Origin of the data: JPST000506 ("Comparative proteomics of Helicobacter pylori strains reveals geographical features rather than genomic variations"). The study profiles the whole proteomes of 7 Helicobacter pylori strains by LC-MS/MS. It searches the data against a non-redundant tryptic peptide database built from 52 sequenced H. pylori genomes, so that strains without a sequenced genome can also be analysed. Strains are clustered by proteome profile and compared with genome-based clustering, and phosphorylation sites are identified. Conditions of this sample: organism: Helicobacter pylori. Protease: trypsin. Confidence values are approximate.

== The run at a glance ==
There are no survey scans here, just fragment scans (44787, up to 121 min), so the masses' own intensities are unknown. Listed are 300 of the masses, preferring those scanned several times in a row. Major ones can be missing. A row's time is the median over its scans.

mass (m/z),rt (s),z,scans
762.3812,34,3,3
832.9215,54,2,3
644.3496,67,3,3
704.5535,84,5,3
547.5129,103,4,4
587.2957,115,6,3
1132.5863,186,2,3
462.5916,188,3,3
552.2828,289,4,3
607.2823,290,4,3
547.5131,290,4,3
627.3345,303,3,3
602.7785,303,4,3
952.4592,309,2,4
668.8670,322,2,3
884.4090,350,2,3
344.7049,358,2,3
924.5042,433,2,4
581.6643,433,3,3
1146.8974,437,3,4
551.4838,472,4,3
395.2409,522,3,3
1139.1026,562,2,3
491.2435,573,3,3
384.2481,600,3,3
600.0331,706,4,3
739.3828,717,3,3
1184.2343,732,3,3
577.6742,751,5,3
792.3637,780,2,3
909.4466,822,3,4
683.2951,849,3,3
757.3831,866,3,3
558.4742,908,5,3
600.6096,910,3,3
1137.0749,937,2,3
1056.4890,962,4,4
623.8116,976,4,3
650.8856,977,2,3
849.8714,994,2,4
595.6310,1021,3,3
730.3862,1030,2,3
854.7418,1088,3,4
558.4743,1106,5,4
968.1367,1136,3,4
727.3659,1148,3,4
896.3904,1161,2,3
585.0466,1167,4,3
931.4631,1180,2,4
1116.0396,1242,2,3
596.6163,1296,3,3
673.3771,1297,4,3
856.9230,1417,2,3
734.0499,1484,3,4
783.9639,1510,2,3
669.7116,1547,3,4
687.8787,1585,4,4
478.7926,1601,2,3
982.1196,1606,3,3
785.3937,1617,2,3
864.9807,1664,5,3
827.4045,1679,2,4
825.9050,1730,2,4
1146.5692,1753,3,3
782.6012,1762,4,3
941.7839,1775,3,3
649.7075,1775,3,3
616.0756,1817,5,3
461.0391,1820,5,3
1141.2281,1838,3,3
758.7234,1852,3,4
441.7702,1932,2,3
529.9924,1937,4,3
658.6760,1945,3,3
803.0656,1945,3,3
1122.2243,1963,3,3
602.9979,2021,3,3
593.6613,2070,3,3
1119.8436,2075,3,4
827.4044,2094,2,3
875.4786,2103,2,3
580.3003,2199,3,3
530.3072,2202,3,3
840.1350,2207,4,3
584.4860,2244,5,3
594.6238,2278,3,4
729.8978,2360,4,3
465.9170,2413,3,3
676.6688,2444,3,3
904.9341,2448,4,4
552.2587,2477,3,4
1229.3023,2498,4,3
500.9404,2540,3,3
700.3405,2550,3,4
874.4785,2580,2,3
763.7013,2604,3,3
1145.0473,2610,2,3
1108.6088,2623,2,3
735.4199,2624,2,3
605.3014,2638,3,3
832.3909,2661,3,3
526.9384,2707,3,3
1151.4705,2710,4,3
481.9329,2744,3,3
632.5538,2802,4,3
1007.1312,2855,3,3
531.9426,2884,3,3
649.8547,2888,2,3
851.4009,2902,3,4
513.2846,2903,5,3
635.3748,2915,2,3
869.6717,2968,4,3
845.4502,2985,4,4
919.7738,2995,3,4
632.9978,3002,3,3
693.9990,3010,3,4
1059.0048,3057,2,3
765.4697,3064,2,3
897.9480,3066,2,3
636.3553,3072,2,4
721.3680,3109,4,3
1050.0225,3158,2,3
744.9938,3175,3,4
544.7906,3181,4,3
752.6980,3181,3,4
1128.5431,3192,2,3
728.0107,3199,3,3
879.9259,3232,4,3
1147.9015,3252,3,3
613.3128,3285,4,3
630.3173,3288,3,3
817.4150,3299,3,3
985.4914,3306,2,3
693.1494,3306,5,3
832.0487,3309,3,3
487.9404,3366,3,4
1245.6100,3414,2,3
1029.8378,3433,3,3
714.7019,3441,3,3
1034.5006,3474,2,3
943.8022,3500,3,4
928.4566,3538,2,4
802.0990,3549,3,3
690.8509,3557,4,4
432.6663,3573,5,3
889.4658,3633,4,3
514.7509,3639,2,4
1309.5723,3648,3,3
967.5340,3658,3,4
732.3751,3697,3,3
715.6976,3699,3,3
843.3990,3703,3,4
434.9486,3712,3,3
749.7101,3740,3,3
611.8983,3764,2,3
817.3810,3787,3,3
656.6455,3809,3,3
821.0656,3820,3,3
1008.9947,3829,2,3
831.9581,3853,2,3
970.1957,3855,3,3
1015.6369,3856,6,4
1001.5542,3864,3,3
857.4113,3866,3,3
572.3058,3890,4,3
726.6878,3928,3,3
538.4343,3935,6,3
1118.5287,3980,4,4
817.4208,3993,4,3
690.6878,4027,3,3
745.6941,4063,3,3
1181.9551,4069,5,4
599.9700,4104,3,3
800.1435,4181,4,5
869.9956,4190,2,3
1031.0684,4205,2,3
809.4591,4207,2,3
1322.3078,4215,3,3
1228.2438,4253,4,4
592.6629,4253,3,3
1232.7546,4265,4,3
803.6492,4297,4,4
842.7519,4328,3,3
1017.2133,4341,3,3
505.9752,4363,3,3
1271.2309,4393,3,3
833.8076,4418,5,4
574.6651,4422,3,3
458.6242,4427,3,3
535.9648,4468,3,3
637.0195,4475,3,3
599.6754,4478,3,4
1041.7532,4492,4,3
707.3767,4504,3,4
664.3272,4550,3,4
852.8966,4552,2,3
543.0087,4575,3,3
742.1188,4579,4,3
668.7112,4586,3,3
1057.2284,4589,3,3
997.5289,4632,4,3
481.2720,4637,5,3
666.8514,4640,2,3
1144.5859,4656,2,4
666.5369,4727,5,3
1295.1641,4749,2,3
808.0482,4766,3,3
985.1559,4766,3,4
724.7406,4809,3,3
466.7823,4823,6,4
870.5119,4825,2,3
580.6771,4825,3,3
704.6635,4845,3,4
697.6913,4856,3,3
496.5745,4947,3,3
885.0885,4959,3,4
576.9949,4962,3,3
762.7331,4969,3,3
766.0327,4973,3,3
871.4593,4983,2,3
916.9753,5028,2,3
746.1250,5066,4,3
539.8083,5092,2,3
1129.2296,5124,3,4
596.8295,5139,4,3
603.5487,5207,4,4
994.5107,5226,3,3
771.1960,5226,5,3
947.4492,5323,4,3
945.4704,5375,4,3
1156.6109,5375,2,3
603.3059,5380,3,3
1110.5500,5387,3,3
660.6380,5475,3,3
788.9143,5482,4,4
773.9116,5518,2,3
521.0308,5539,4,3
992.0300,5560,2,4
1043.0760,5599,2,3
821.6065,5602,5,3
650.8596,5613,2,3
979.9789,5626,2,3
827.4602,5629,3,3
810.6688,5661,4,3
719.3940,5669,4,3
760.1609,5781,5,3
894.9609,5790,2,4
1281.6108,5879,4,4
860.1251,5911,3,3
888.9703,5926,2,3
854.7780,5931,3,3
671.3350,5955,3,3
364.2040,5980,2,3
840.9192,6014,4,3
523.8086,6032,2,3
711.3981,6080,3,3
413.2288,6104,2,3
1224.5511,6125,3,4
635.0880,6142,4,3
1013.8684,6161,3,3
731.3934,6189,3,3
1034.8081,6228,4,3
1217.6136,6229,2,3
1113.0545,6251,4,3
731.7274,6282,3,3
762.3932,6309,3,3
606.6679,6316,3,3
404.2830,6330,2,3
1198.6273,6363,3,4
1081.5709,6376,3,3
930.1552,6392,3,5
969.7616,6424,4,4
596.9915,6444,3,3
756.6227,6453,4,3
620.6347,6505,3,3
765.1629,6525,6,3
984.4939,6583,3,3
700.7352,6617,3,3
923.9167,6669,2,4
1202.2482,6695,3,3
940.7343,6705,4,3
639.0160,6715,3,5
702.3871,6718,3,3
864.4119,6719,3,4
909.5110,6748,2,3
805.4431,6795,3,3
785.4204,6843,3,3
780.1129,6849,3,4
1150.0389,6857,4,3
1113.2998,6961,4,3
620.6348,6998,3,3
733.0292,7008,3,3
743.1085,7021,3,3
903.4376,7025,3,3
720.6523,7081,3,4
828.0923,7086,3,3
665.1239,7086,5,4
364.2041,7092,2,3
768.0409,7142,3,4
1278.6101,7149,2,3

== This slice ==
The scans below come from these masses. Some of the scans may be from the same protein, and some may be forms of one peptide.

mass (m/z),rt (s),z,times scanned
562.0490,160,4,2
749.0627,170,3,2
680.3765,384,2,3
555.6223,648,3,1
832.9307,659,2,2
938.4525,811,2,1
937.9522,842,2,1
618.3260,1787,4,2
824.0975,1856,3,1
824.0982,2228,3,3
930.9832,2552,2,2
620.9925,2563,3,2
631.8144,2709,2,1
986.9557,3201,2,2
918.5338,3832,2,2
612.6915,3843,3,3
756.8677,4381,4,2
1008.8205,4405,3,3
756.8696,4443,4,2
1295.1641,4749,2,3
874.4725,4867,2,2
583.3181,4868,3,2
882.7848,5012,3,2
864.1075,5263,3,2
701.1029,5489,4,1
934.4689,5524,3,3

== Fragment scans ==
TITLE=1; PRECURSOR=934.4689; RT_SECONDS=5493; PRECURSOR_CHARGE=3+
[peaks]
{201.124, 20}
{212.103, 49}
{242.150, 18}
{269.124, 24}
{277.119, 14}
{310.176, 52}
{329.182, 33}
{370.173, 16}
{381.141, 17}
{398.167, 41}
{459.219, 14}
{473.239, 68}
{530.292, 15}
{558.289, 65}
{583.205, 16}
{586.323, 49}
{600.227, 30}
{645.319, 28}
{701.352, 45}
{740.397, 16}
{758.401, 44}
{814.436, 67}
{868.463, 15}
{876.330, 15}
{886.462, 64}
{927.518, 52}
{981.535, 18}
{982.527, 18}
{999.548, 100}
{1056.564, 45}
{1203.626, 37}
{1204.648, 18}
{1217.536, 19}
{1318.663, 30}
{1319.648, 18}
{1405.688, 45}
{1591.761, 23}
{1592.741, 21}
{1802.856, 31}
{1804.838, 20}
Plausible peptides:
- SKGDAVSIQLPNGESDFEILDIYYK [0.99]
Matched peaks: SI internal at 201.124, PN internal at 212.103, IQ internal at 242.150, PNG internal at 269.124, FE internal at 277.119, y2 at 310.176, SIQ internal at 329.182, b4-H2O at 370.173, PNGE internal at 398.167, b5 at 459.219, y3 at 473.239, a6 at 530.292, b6 at 558.289, y4 at 586.323, PNGESD internal at 600.227, b7 at 645.319, y5 at 701.352, b8-H2O at 740.397, b8 at 758.401, y6 at 814.436, b9-H2O at 868.463, b9 at 886.462, y7 at 927.518, b10-H2O at 981.535, b10-NH3 at 982.527, b10 at 999.548, y8 at 1056.564, y9 at 1203.626, y10 at 1318.663, y11 at 1405.688, y13 at 1591.761, y15 at 1802.856

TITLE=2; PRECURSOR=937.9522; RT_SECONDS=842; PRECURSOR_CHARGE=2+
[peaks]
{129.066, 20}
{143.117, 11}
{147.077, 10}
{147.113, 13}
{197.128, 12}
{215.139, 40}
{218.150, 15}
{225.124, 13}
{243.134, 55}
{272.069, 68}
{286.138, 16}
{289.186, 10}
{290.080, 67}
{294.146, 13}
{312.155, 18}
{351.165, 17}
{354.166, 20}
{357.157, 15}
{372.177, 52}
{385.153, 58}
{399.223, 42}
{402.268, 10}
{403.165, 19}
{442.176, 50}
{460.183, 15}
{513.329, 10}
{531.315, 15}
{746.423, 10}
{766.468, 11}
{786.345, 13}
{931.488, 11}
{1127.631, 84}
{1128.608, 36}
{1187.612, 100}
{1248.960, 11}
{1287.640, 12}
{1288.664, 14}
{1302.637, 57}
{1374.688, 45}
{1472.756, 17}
Plausible peptides:
- EC[Carbamidomethyl]LGIDPSNNMLELAAK [0.99]
Matched peaks: y1 at 147.113, LE-CO internal at 215.139, y2 at 218.150, LE-H2O internal at 225.124, LE internal at 243.134, b2-H2O at 272.069, GID internal at 286.138, y3 at 289.186, b2 at 290.080, b3-H2O at 385.153, LGID internal at 399.223, y4 at 402.268, b3 at 403.165, b4-H2O at 442.176, b4 at 460.183, y5 at 531.315, y11 at 1187.612, y12 at 1302.637, y14 at 1472.756

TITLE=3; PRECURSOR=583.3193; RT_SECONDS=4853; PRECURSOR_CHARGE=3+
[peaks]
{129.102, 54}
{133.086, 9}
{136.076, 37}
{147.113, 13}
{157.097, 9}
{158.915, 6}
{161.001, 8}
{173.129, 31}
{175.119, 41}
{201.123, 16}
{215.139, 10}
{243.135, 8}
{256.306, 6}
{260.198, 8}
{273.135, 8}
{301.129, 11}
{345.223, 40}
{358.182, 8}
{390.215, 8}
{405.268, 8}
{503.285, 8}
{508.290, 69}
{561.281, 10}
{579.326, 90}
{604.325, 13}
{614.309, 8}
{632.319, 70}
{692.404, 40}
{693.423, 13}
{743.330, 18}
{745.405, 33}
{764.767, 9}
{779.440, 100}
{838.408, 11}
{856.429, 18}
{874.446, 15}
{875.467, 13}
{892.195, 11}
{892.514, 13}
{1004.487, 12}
Plausible peptides:
- GVGNNSVDILSIAYGLR [0.99]
Matched peaks: a2 at 129.102, imm. Y at 136.076, b2 at 157.097, LS-CO internal at 173.129, y1 at 175.119, LS internal at 201.123, y3 at 345.223, y4 at 508.290, y5 at 579.326, y6 at 692.404, b8 at 743.330, y7 at 779.440, b9-H2O at 838.408, b9 at 856.429, y8 at 892.514

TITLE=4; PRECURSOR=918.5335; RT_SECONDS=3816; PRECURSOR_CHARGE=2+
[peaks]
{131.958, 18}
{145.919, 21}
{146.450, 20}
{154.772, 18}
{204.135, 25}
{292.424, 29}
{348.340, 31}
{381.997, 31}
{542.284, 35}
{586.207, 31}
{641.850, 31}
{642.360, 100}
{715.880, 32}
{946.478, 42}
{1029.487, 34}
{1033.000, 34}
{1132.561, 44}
Plausible peptides:
- ELAEVVIQALKPIQER [0.60]
Matched peaks: b5 at 542.284, y5 at 642.360

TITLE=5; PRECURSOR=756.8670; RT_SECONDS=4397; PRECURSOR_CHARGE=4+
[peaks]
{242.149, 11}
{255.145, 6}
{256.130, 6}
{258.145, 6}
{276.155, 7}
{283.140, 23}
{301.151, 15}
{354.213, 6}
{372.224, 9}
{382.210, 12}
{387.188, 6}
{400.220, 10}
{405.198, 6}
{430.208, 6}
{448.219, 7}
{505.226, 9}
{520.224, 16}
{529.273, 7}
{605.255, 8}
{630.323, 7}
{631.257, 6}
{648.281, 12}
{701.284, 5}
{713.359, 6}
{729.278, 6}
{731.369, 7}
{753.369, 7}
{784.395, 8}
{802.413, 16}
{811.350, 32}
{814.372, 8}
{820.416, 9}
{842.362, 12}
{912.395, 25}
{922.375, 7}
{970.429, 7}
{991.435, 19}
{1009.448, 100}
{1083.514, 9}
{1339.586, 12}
Plausible peptides:
- VGGSVFTTAIQIC[Carbamidomethyl]THLGC[Carbamidomethyl]IPTYQDEEK [0.90]
Matched peaks: IQ internal at 242.149, y2-H2O at 258.145, y2 at 276.155, b4-H2O at 283.140, b4 at 301.151, a5 at 372.224, b5-H2O at 382.210, y3-H2O at 387.188, b5 at 400.220, y3 at 405.198, y8²⁺ at 505.226, y4 at 520.224, b6-H2O at 529.273, PTYQD internal at 605.255, b7-H2O at 630.323, y5-NH3 at 631.257, y5 at 648.281, b8-H2O at 731.369, b9-H2O at 802.413, y6 at 811.350, b9 at 820.416, y7 at 912.395, y8-H2O at 991.435, y8 at 1009.448, y11 at 1339.586

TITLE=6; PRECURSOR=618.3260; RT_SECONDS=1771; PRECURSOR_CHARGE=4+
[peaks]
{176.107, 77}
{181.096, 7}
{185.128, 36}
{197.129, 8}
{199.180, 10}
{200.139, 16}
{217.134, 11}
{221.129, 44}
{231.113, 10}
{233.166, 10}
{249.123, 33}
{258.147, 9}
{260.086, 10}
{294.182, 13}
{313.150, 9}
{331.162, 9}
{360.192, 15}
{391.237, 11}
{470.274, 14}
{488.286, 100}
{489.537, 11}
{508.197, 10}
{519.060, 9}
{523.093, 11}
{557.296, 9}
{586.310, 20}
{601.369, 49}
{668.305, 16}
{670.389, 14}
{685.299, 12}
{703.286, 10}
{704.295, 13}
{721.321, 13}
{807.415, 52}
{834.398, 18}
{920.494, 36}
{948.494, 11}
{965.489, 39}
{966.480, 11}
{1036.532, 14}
Plausible peptides:
- FTSDGVNIAGTPPPRPFDIPPFK [0.90]
Matched peaks: a2 at 221.129, b2-H2O at 231.113, b2 at 249.123, SDG internal at 260.086, y2 at 294.182, y3 at 391.237, y4-H2O at 470.274, y4 at 488.286, b5 at 508.197, y5 at 601.369, b7-NH3 at 704.295, b7 at 721.321, b8 at 834.398

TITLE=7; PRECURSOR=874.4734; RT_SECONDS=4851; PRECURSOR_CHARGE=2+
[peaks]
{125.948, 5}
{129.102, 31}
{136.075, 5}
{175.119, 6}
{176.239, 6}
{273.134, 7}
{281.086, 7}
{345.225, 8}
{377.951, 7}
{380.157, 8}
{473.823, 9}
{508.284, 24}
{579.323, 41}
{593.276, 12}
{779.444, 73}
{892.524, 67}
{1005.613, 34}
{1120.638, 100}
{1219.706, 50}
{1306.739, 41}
The same neutral mass as scan 3, at another charge and at about the same time. Recurring here: scan 3's y1, y3, y4, y5, y7 and y8.
Plausible peptides:
- GVGNNSVDILSIAYGLR [0.99]
Matched peaks: a2 at 129.102, imm. Y at 136.075, y1 at 175.119, y3 at 345.225, y4 at 508.284, y5 at 579.323, y7 at 779.444, y8 at 892.524, y9 at 1005.613, y10 at 1120.638, y11 at 1219.706, y12 at 1306.739

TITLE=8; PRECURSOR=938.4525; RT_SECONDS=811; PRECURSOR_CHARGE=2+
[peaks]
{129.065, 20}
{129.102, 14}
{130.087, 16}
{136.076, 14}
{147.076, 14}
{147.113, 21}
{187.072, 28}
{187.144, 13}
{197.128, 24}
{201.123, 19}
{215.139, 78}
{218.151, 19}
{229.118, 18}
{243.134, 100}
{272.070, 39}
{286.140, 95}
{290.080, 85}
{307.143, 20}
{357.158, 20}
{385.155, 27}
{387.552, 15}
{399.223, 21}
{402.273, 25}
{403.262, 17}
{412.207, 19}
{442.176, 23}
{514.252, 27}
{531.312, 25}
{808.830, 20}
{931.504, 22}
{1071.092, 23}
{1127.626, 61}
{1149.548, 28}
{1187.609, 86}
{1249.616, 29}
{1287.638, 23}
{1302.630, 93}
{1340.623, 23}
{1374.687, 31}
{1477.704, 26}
Plausible peptides:
- EC[Carbamidomethyl]LGIDPSNNMLELAAK selected as M+1 [0.90]
Matched peaks: y1-H2O at 129.102, y1-NH3 at 130.087, y1 at 147.113, y2-NH3 at 201.123, y2 at 218.151, b2-H2O at 272.070, GID internal at 286.140, b2 at 290.080, b3-H2O at 385.155, LGID internal at 399.223, y4 at 402.273, b4-H2O at 442.176, y5 at 531.312, y11 at 1187.609, y12 at 1302.630

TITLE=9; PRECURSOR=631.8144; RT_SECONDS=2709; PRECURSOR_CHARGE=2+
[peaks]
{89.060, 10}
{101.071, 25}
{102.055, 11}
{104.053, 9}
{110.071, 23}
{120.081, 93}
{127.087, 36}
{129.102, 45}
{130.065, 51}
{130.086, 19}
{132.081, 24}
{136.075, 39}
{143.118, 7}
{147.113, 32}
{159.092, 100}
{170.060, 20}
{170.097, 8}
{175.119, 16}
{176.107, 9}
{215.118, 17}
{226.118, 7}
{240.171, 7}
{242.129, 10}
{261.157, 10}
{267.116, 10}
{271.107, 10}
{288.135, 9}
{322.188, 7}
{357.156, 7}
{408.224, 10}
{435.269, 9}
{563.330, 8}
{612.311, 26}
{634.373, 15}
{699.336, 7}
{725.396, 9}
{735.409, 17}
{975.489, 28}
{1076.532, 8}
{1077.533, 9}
Plausible peptides:
- WTSYLGFFNK [0.99]
Matched peaks: imm. F at 120.081, y1-H2O at 129.102, y1-NH3 at 130.086, imm. Y at 136.075, y1 at 147.113, imm. W at 159.092, y2 at 261.157, b2 at 288.135, b3-H2O at 357.156, y3 at 408.224, y5 at 612.311, y6 at 725.396, y8 at 975.489, y9 at 1076.532, y9 iso1 at 1077.533

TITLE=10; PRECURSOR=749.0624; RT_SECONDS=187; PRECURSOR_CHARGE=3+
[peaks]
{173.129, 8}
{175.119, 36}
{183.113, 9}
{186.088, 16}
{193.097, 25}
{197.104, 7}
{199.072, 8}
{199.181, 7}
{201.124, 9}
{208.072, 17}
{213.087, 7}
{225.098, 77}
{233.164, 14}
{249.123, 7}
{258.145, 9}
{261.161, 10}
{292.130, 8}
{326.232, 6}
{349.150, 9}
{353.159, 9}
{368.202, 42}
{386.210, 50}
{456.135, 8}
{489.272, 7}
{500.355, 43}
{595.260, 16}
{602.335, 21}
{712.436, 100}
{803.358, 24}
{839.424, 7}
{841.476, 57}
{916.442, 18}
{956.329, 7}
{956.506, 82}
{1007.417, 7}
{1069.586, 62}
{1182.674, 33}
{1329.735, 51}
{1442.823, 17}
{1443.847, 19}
Plausible peptides:
- SHQGANHAIFLLDEPDIIVR [0.99]
Matched peaks: y1 at 175.119, QG internal at 186.088, a2 at 197.104, PD internal at 213.087, b2 at 225.098, IF-CO internal at 233.164, IF internal at 261.161, b3 at 353.159, FLLD internal at 489.272, y4 at 500.355, b6 at 595.260, y6 at 712.436, b8 at 803.358, y7 at 841.476, b9 at 916.442, y8 at 956.506, y9 at 1069.586, y10 at 1182.674, y11 at 1329.735, y12 at 1442.823

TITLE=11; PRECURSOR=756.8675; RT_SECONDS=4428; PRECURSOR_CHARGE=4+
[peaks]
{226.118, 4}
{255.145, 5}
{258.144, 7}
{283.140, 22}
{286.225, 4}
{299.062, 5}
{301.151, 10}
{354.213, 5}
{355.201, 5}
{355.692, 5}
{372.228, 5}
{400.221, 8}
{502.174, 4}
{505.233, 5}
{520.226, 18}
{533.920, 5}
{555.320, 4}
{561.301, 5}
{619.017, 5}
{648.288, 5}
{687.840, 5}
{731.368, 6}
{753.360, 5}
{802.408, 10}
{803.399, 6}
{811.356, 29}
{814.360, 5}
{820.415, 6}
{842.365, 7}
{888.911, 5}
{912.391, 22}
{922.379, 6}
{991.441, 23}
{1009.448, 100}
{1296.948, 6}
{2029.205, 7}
Same precursor as scan 5. Shared peaks include scan 5's b5, b9, y4, y5, y6, y7, y8 and y8²⁺.
Plausible peptides:
- VGGSVFTTAIQIC[Carbamidomethyl]THLGC[Carbamidomethyl]IPTYQDEEK [0.90]
Matched peaks: y2-H2O at 258.144, b4-H2O at 283.140, b4 at 301.151, a5 at 372.228, b5 at 400.221, y8²⁺ at 505.233, y4 at 520.226, y5 at 648.288, b8-H2O at 731.368, b9-H2O at 802.408, y6 at 811.356, b9 at 820.415, y7 at 912.391, y8-H2O at 991.441, y8 at 1009.448

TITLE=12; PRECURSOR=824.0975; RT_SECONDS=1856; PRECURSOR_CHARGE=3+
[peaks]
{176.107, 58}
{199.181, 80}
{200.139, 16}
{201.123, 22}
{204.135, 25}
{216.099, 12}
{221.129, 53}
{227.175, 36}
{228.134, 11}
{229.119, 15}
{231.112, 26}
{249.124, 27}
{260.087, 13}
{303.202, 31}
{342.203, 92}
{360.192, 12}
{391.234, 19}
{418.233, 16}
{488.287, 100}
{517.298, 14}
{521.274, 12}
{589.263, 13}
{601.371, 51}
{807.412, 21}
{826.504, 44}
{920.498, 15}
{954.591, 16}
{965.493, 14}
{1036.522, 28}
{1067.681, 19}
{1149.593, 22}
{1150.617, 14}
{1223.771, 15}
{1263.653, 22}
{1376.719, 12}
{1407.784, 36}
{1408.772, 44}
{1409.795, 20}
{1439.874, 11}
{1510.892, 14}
The same neutral mass as scan 6, in a different charge state. The peaks in common include scan 6's b2, y3, y4 and y5.
Plausible peptides:
- FTSDGVNIAGTPPPRPFDIPPFK [0.60]
Matched peaks: a2 at 221.129, b2-H2O at 231.112, b2 at 249.124, SDG internal at 260.087, y3 at 391.234, y4 at 488.287, b6-H2O at 589.263, y5 at 601.371, y12 at 1407.784

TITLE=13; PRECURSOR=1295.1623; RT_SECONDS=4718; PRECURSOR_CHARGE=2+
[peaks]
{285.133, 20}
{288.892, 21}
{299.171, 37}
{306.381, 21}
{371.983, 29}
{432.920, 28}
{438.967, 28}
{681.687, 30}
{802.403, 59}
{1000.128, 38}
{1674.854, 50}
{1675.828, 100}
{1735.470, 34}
Plausible peptides:
- LNAIFNEIPADYAIELPSTNAANK [0.60]
Matched peaks: b3 at 299.171, b7 at 802.403, b15 at 1674.854

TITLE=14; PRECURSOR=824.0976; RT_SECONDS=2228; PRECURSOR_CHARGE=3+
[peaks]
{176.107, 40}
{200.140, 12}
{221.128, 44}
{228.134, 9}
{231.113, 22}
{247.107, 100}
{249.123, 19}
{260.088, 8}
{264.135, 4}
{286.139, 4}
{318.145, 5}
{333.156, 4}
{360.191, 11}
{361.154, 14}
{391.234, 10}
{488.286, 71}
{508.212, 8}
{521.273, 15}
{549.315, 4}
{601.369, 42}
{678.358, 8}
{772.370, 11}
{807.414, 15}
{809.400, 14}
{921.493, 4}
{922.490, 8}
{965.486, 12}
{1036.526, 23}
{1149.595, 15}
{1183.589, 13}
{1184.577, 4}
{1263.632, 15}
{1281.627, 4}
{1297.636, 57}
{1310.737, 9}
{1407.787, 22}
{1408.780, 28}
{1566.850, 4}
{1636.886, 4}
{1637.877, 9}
Same neutral mass as scan 6, in a different charge state, but 8 min later. Recurring here: that scan's b2, y3, y4 and y5.
Plausible peptides:
- FTSDGVNIAGTPPPRPFDIPPFK [0.90]
Matched peaks: a2 at 221.128, b2-H2O at 231.113, b2 at 249.123, SDG internal at 260.088, b3-H2O at 318.145, y3 at 391.234, y4 at 488.286, b5 at 508.212, y5 at 601.369, y11 at 1310.737, y12 at 1407.787, y12 iso1 at 1408.780, y15 at 1636.886

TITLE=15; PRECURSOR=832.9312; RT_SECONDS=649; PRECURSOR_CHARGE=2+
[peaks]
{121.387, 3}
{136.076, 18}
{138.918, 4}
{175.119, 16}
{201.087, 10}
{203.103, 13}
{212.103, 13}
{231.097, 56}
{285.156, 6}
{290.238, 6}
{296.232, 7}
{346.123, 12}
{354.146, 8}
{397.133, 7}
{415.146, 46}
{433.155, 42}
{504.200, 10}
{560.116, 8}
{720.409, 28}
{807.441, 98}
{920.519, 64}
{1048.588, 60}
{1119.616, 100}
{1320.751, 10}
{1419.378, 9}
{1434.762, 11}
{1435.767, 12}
Plausible peptides:
- TEDSIAQISTTMLVR [0.99]
Matched peaks: y1 at 175.119, a2 at 203.103, b2 at 231.097, b3 at 346.123, b4-H2O at 415.146, b4 at 433.155, y6 at 720.409, y7 at 807.441, y8 at 920.519, y9 at 1048.588, y10 at 1119.616, y13 at 1434.762, y13 iso1 at 1435.767

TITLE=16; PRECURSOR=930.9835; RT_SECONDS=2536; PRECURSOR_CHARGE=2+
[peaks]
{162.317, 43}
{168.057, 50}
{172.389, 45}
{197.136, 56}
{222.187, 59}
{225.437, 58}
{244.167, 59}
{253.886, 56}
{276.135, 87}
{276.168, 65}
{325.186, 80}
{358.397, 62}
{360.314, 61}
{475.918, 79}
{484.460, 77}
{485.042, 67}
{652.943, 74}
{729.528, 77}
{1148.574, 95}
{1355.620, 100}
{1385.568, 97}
Plausible peptides:
- FQPLNIFIQGNSPETR [0.60]
Matched peaks: b2 at 276.135, y2 at 276.168, y10 at 1148.574

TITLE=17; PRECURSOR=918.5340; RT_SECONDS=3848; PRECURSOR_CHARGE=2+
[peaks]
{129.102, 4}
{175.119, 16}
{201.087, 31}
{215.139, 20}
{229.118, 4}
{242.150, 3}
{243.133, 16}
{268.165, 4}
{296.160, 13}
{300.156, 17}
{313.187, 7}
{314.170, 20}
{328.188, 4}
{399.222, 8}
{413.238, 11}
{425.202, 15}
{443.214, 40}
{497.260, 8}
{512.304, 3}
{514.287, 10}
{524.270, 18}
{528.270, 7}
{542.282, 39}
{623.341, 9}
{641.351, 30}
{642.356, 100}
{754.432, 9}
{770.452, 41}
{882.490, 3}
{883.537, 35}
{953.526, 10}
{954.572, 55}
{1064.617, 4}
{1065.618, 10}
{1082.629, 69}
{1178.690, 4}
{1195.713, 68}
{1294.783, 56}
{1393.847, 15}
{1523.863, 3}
Plausible peptides:
- ELAEVVIQALKPIQER [0.99]
Matched peaks: y1 at 175.119, AE internal at 201.087, a2 at 215.139, EV internal at 229.118, IQ internal at 242.150, b2 at 243.133, b3-H2O at 296.160, AEV internal at 300.156, IQA internal at 313.187, b3 at 314.170, EVV internal at 328.188, AEVV internal at 399.222, LAEV internal at 413.238, b4-H2O at 425.202, b4 at 443.214, a5 at 514.287, b5-H2O at 524.270, y4-NH3 at 528.270, b5 at 542.282, b6-H2O at 623.341, b6 at 641.351, y5 at 642.356, b7 at 754.432, y6 at 770.452, b8 at 882.490, y7 at 883.537, b9 at 953.526, y8 at 954.572, y9-H2O at 1064.617, y9-NH3 at 1065.618, y9 at 1082.629, y10-NH3 at 1178.690, y10 at 1195.713, y11 at 1294.783, y12 at 1393.847

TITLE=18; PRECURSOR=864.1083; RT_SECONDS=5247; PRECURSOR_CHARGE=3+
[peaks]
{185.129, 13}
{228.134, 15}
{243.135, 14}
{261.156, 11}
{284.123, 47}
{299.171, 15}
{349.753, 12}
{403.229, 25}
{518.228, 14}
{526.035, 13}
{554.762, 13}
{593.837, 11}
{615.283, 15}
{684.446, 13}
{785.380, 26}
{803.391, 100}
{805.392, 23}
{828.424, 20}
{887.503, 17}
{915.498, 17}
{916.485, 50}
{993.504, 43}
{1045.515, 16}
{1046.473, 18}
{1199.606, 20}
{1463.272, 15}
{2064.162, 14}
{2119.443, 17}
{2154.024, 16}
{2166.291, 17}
Plausible peptides:
- LNAIFNEIPADYAIELPSTN[Deamidated]AANK [0.85]
Matched peaks: AI internal at 185.129, b2 at 228.134, EI internal at 243.135, y2 at 261.156, PAD internal at 284.123, b3 at 299.171, y4 at 403.229, PADYA internal at 518.228, b7-NH3 at 785.380, y8 at 803.391, a8 at 887.503, b8 at 915.498, y9 at 916.485, y10 at 1045.515

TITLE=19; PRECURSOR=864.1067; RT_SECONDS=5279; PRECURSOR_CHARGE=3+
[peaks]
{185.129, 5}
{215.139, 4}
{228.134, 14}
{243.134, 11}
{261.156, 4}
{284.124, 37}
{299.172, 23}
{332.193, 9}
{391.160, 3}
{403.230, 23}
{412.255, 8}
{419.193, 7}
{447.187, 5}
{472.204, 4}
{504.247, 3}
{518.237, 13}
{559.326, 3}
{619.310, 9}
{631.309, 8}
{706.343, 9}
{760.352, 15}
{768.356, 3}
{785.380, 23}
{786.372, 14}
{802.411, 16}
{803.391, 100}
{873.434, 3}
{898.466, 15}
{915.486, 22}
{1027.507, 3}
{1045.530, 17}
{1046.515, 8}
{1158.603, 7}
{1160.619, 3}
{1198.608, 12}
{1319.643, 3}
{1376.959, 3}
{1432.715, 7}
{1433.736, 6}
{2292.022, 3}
Same precursor as scan 18. Recurring here: that scan's b2, b3, b8, y2, y4, y8 and y10.
Plausible peptides:
- LNAIFNEIPADYAIELPSTN[Deamidated]AANK [0.98]
Matched peaks: AI internal at 185.129, EI-CO internal at 215.139, b2 at 228.134, EI internal at 243.134, y2 at 261.156, PAD internal at 284.124, b3 at 299.172, y3 at 332.193, FNE internal at 391.160, y4 at 403.230, b4 at 412.255, PADY internal at 447.187, PSTN[Deamidated]A internal at 472.204, IFNE internal at 504.247, b5 at 559.326, y6 at 619.310, PADYAI internal at 631.309, y7 at 706.343, b7-NH3 at 785.380, y8-NH3 at 786.372, b7 at 802.411, y8 at 803.391, b8-NH3 at 898.466, b8 at 915.486, y10-H2O at 1027.507, y10 at 1045.530, y11 at 1158.603, b11 at 1198.608, b13 at 1432.715

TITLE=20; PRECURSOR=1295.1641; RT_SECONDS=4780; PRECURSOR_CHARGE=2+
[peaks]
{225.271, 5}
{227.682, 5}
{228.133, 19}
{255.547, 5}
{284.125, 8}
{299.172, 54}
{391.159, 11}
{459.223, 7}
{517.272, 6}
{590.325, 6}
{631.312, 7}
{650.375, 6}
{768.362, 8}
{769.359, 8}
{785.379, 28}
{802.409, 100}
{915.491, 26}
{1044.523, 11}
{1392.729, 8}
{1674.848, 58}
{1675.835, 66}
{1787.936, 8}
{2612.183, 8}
Against scan 19, this peptide measures about 0.98 Da lighter. The peaks in common include scan 19's b2, b3, b7 and b8. Shifted by that mass: that scan's y10 to 1044.523.
Plausible peptides:
- LNAIFNEIPADYAIELPSTNAANK [0.90]
Matched peaks: b2 at 228.133, PAD internal at 284.125, b3 at 299.172, FNE internal at 391.159, y5 at 517.272, PADYAI internal at 631.312, b7-NH3 at 785.379, b7 at 802.409, b8 at 915.491, y10 at 1044.523, b15 at 1674.848, b16 at 1787.936

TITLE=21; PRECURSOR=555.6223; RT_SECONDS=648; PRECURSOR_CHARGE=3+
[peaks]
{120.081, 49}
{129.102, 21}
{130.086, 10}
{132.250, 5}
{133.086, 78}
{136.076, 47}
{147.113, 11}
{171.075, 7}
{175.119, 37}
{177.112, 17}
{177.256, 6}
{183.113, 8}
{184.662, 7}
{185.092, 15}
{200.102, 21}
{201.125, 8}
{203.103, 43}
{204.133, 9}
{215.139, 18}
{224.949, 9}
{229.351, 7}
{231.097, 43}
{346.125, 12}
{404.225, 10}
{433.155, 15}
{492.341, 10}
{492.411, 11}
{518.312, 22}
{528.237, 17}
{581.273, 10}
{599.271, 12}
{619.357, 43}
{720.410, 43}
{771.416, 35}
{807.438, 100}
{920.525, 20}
Same neutral mass as scan 15, at another charge and at about the same time. Shared peaks include scan 15's b2, b3, b4, y1, y6, y7 and y8.
Plausible peptides:
- TEDSIAQISTTMLVR [0.99]
Matched peaks: y1 at 175.119, SI-H2O internal at 183.113, AQ internal at 200.102, SI internal at 201.125, a2 at 203.103, b2 at 231.097, b3 at 346.125, y7²⁺ at 404.225, b4 at 433.155, y4 at 518.312, b5-H2O at 528.237, b6-H2O at 599.271, y5 at 619.357, y6 at 720.410, y7 at 807.438, y8 at 920.525

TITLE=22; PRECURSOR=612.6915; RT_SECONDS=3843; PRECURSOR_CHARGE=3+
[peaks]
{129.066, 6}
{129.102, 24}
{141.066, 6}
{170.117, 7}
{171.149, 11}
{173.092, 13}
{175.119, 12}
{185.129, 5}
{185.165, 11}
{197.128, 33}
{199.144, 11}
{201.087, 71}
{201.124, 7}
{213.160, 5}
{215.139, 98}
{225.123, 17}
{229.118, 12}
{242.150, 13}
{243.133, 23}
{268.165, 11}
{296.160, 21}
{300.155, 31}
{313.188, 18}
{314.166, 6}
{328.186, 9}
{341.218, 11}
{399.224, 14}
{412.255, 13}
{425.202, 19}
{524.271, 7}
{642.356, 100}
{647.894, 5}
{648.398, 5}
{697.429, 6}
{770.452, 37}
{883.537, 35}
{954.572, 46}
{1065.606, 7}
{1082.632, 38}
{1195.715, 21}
The same neutral mass as scan 17, in a different charge state and at about the same time. Shared peaks include scan 17's b2, y1, y5, y6, y7, y8, y9 and y10.
Plausible peptides:
- ELAEVVIQALKPIQER [0.99]
Matched peaks: VV-CO internal at 171.149, AE-CO internal at 173.092, y1 at 175.119, LA internal at 185.129, VI-CO internal at 185.165, VV internal at 199.144, AE internal at 201.087, EV-CO internal at 201.124, VI internal at 213.160, a2 at 215.139, b2-H2O at 225.123, EV internal at 229.118, IQ internal at 242.150, b2 at 243.133, b3-H2O at 296.160, AEV internal at 300.155, IQA internal at 313.188, EVV internal at 328.186, VIQ internal at 341.218, AEVV internal at 399.224, VIQA internal at 412.255, b4-H2O at 425.202, b5-H2O at 524.271, y5 at 642.356, y11²⁺ at 647.894, y11²⁺ iso1 at 648.398, y12²⁺ at 697.429, y6 at 770.452, y7 at 883.537, y8 at 954.572, y9-NH3 at 1065.606, y9 at 1082.632, y10 at 1195.715

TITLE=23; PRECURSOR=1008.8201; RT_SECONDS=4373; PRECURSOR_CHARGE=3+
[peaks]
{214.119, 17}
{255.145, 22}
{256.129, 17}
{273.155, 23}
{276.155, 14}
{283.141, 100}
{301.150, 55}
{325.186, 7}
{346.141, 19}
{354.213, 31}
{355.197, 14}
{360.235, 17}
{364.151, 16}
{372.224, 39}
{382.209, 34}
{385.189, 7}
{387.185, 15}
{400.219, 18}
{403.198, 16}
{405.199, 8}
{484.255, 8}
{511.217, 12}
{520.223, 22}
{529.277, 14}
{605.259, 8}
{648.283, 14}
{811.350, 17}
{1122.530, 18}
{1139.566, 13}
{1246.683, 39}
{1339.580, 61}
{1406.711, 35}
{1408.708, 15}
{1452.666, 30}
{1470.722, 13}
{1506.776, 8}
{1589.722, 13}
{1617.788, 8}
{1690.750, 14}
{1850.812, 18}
The same neutral mass as scan 5, at another charge and at about the same time. The peaks in common include that scan's b4, b5, y2, y3, y4, y5, y6 and y11.
Plausible peptides:
- VGGSVFTTAIQIC[Carbamidomethyl]THLGC[Carbamidomethyl]IPTYQDEEK [0.99]
Matched peaks: b3 at 214.119, a4 at 273.155, y2 at 276.155, b4-H2O at 283.141, b4 at 301.150, a5 at 372.224, b5-H2O at 382.209, y3-H2O at 387.185, b5 at 400.219, y3 at 405.199, y4 at 520.223, b6-H2O at 529.277, PTYQD internal at 605.259, y5 at 648.283, y6 at 811.350, y9 at 1122.530, y11 at 1339.580, y12 at 1452.666, y13 at 1589.722, y15 at 1850.812

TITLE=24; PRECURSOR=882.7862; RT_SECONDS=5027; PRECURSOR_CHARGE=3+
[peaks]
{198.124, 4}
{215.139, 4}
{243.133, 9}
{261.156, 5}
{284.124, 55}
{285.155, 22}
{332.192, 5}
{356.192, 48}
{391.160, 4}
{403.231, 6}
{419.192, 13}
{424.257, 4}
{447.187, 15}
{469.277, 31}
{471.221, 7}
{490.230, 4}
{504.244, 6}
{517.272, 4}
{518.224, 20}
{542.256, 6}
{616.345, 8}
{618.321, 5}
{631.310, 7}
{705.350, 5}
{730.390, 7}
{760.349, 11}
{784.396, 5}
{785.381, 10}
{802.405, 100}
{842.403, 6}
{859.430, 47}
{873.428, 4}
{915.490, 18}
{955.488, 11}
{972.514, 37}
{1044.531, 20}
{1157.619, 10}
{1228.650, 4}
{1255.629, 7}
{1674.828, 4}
Against scan 20, the neutral mass is about 57.02 Da heavier. Shared peaks include that scan's y5 and y10. Shifted by that mass: that scan's b2 to 285.155, b3 to 356.192, b7 to 859.430, b8 to 972.514.
Plausible peptides:
- [Carbamidomethyl]-LNAIFNEIPADYAIELPSTNAANK [0.75]
Matched peaks: EI-CO internal at 215.139, EI internal at 243.133, y2 at 261.156, PAD internal at 284.124, b2 at 285.155, y3 at 332.192, b3 at 356.192, FNE internal at 391.160, y4 at 403.231, PADY internal at 447.187, b4 at 469.277, PSTNA internal at 471.221, IFNE internal at 504.244, y5 at 517.272, PADYA internal at 518.224, PSTNAA internal at 542.256, b5 at 616.345, y6 at 618.321, PADYAI internal at 631.310, y7 at 705.350, b6 at 730.390, y8-H2O at 784.396, y8-NH3 at 785.381, y8 at 802.405, b7-NH3 at 842.403, b7 at 859.430, y9 at 915.490, b8-NH3 at 955.488, b8 at 972.514, y10 at 1044.531, y11 at 1157.619, y12 at 1228.650, b11 at 1255.629, y16 at 1674.828

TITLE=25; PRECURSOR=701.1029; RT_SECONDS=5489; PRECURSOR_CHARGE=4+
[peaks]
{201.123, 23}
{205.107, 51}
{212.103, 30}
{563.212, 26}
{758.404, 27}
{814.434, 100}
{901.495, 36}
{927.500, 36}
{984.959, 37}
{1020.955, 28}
The same neutral mass as scan 1, in a different charge state and at about the same time. Shared peaks include that scan's b8, y6 and y7.
Plausible peptides:
- SKGDAVSIQLPNGESDFEILDIYYK [0.60]
Matched peaks: SI internal at 201.123, PN internal at 212.103, b8 at 758.404, y6 at 814.434, y7 at 927.500

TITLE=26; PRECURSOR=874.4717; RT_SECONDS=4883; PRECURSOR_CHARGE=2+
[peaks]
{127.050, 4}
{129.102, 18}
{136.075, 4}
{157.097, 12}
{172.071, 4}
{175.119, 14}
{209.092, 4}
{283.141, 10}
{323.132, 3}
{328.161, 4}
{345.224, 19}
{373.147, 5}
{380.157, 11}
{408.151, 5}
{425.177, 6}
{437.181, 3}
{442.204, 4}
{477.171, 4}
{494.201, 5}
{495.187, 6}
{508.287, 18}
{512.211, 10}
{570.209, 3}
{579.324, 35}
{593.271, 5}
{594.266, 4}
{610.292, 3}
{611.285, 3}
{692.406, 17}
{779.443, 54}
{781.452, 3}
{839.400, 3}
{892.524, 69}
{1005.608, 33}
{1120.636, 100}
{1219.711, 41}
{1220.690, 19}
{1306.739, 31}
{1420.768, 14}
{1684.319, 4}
The same precursor as scan 7. The peaks in common include that scan's y4, y5, y7, y8, y9, y10, y11 and y12.
Plausible peptides:
- GVGNNSVDILSIAYGLR [0.99]
Matched peaks: a2 at 129.102, imm. Y at 136.075, b2 at 157.097, GN internal at 172.071, y1 at 175.119, b4 at 328.161, y3 at 345.224, GNNS internal at 373.147, b5-NH3 at 425.177, b5 at 442.204, y4 at 508.287, b6-NH3 at 512.211, y5 at 579.324, b7-H2O at 610.292, y6 at 692.406, y7 at 779.443, y8 at 892.524, y9 at 1005.608, y10 at 1120.636, y11 at 1219.711, y12 at 1306.739, y13 at 1420.768

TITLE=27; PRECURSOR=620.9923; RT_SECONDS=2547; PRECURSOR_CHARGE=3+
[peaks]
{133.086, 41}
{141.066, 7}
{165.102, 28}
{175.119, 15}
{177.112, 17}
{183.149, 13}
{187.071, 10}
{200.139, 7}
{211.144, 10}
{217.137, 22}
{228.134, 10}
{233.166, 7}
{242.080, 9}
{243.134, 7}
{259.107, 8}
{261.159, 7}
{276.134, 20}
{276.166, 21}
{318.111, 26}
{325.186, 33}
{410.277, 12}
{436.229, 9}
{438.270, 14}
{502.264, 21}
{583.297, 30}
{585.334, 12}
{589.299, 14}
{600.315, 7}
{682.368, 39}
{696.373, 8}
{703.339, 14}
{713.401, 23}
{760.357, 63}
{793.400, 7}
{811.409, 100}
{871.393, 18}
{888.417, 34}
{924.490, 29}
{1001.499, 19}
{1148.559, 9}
Plausible peptides:
- FQPLNIFIQGNSPETR [0.99]
Matched peaks: y1 at 175.119, PL-CO internal at 183.149, LN-CO internal at 200.139, PL internal at 211.144, LN internal at 228.134, IF-CO internal at 233.166, b2-NH3 at 259.107, IF internal at 261.159, b2 at 276.134, y2 at 276.166, PLN internal at 325.186, PLNI internal at 438.270, y4 at 502.264, y5 at 589.299, b5 at 600.315, b6-NH3 at 696.373, y6 at 703.339, b6 at 713.401, y7 at 760.357, y8-NH3 at 871.393, y8 at 888.417, y9 at 1001.499, y10 at 1148.559

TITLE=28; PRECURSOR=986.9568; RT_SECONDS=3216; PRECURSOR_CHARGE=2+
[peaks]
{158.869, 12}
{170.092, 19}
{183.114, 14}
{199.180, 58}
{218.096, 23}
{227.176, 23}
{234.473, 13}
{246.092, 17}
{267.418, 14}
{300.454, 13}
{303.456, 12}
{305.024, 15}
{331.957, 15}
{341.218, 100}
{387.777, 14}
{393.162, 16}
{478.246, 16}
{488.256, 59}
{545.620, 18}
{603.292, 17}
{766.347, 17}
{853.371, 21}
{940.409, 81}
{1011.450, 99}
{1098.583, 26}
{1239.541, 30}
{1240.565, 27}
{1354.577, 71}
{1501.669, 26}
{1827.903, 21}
Plausible peptides:
- IINMFDDIASSYDQANR [0.99]
Matched peaks: a2 at 199.180, NM-CO internal at 218.096, b2 at 227.176, NM internal at 246.092, b3 at 341.218, y4 at 488.256, y5 at 603.292, y6 at 766.347, y7 at 853.371, y8 at 940.409, y9 at 1011.450, y11 at 1239.541, y12 at 1354.577, y13 at 1501.669

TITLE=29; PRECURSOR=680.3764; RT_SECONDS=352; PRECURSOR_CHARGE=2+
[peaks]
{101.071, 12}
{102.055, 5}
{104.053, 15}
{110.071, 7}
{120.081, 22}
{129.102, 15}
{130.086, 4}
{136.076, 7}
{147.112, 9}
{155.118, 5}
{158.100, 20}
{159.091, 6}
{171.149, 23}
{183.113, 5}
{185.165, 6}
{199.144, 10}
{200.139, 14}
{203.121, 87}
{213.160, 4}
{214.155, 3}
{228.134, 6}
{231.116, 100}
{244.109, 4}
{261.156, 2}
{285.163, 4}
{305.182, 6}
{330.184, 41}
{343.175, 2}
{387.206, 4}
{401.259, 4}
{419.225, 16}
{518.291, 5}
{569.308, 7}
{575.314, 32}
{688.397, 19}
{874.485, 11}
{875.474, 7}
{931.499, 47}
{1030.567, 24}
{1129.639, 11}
Plausible peptides:
- MVVVGWLGVNSAK [0.99]
Matched peaks: imm. M at 104.053, y1-H2O at 129.102, y1-NH3 at 130.086, y1 at 147.112, imm. W at 159.091, VV-CO internal at 171.149, VV internal at 199.144, y2-H2O at 200.139, a2 at 203.121, b2 at 231.116, GW internal at 244.109, y3 at 305.182, b3 at 330.184, VGW internal at 343.175, y4 at 419.225, y5 at 518.291, y6 at 575.314, y7 at 688.397, y8 at 874.485, y9 at 931.499, y10 at 1030.567, y11 at 1129.639

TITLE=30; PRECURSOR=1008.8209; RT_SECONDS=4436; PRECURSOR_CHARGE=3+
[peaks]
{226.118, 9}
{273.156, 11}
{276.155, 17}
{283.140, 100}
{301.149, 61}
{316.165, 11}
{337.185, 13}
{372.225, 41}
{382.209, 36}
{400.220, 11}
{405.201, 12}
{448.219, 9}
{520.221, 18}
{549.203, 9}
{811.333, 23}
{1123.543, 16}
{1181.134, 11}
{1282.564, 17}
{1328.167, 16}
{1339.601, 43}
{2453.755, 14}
Same neutral mass as scan 11, in a different charge state and at about the same time. Shared peaks include scan 11's b4, b5 and y4.
Plausible peptides:
- VGGSVFTTAIQIC[Carbamidomethyl]THLGC[Carbamidomethyl]IPTYQDEEK [0.90]
Matched peaks: a4 at 273.156, y2 at 276.155, b4-H2O at 283.140, b4 at 301.149, a5 at 372.225, b5-H2O at 382.209, b5 at 400.220, y3 at 405.201, y4 at 520.221, y6 at 811.333, y10 at 1282.564, y11 at 1339.601

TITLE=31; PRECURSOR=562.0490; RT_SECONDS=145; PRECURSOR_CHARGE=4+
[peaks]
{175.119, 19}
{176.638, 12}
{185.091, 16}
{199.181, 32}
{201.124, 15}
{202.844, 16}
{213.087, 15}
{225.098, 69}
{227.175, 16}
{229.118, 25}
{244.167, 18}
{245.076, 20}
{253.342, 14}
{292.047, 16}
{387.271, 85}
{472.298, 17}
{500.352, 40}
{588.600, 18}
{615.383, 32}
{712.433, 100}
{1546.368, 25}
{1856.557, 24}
Same neutral mass as scan 10, in a different charge state. Shared peaks include that scan's b2, y1, y4 and y6.
Plausible peptides:
- SHQGANHAIFLLDEPDIIVR [0.90]
Matched peaks: y1 at 175.119, PD-CO internal at 185.091, LL-CO internal at 199.181, LD-CO internal at 201.124, PD internal at 213.087, b2 at 225.098, LL internal at 227.175, LD internal at 229.118, DE internal at 245.076, y3 at 387.271, y4 at 500.352, y5 at 615.383, y6 at 712.433

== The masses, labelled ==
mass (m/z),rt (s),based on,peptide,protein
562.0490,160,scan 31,SHQGANHAIFLLDEPDIIVR,trpS
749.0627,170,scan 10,SHQGANHAIFLLDEPDIIVR,trpS
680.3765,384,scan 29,MVVVGWLGVNSAK,Disulfide isomerase (A0AB36S394)
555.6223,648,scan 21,TEDSIAQISTTMLVR,ubiE
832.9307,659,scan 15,TEDSIAQISTTMLVR,ubiE
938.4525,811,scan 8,EC[Carbamidomethyl]LGIDPSNNMLELAAK selected as M+1,a variant or close relative of ubiE
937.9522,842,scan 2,EC[Carbamidomethyl]LGIDPSNNMLELAAK,a variant or close relative of ubiE
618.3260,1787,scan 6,FTSDGVNIAGTPPPRPFDIPPFK,Ubiquinol-cytochrome c reductase iron-sulfur subunit (A0A0L0PLF0)
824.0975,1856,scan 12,FTSDGVNIAGTPPPRPFDIPPFK (uncertain),"Ubiquinol-cytochrome c reductase iron-sulfur subunit (A0A0L0PLF0), if the peptide is right"
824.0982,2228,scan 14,FTSDGVNIAGTPPPRPFDIPPFK,Ubiquinol-cytochrome c reductase iron-sulfur subunit (A0A0L0PLF0)
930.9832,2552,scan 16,FQPLNIFIQGNSPETR (uncertain),"Lipid A deacylase LpxR family protein (A0AB37V1S1), if the peptide is right"
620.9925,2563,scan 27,FQPLNIFIQGNSPETR,Lipid A deacylase LpxR family protein (A0AB37V1S1)
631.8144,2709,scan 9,WTSYLGFFNK,Lipid A deacylase LpxR family protein (A0AB37V1S1)
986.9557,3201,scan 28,IINMFDDIASSYDQANR,ubiE
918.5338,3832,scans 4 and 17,ELAEVVIQALKPIQER,trpS
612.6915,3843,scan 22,ELAEVVIQALKPIQER,trpS
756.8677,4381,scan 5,VGGSVFTTAIQIC[Carbamidomethyl]THLGC[Carbamidomethyl]IPTYQDEEK,Ubiquinol-cytochrome c reductase iron-sulfur subunit (A0A0L0PLF0)
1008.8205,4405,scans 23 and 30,VGGSVFTTAIQIC[Carbamidomethyl]THLGC[Carbamidomethyl]IPTYQDEEK,Ubiquinol-cytochrome c reductase iron-sulfur subunit (A0A0L0PLF0)
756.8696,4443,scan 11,VGGSVFTTAIQIC[Carbamidomethyl]THLGC[Carbamidomethyl]IPTYQDEEK,Ubiquinol-cytochrome c reductase iron-sulfur subunit (A0A0L0PLF0)
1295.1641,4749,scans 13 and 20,LNAIFNEIPADYAIELPSTNAANK,Disulfide isomerase (A0AB36S394)
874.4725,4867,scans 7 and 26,GVGNNSVDILSIAYGLR,ubiE
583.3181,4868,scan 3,GVGNNSVDILSIAYGLR,ubiE
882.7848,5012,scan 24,[Carbamidomethyl]-LNAIFNEIPADYAIELPSTNAANK (uncertain),"Disulfide isomerase (A0AB36S394), if the peptide is right"
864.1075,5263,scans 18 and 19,LNAIFNEIPADYAIELPSTN[Deamidated]AANK,Disulfide isomerase (A0AB36S394)
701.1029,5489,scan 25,SKGDAVSIQLPNGESDFEILDIYYK (uncertain),"greA, if the peptide is right"
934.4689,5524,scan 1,SKGDAVSIQLPNGESDFEILDIYYK,greA

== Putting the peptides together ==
- Scans 2, 3, 7, 8, 15, 21, 26 and 28: 4 peptides of Demethylmenaquinone methyltransferase (ubiE, A0AAE7TRX0) or of its close relatives.
- Scans 5, 6, 11, 14, 23 and 30: 2 peptides of Ubiquinol-cytochrome c reductase iron-sulfur subunit (BIZ48_02200, A0A0L0PLF0). These scans cover residues 86-112 and 123-145 of its 167 residues. Scan 12 may belong here too.
- Scans 9 and 27: 2 peptides of Lipid A deacylase LpxR family protein (EC547_00070, A0AB37V1S1). These scans cover residues 77-86 and 267-282 of its 336 residues. Scan 16 may belong here too.
- Scans 10, 17, 22 and 31: 2 peptides of Tryptophan--tRNA ligase (trpS, A0ABD7CDE8). These scans cover residues 199-218 and 273-288 of its 326 residues. Scan 4 may belong here too.
- Scans 18, 19, 20 and 29: 2 peptides of Disulfide isomerase (BB468_05065, A0AB36S394). These scans cover residues 124-147 and 180-192 of its 265 residues. Scans 13 and 24 may belong here too.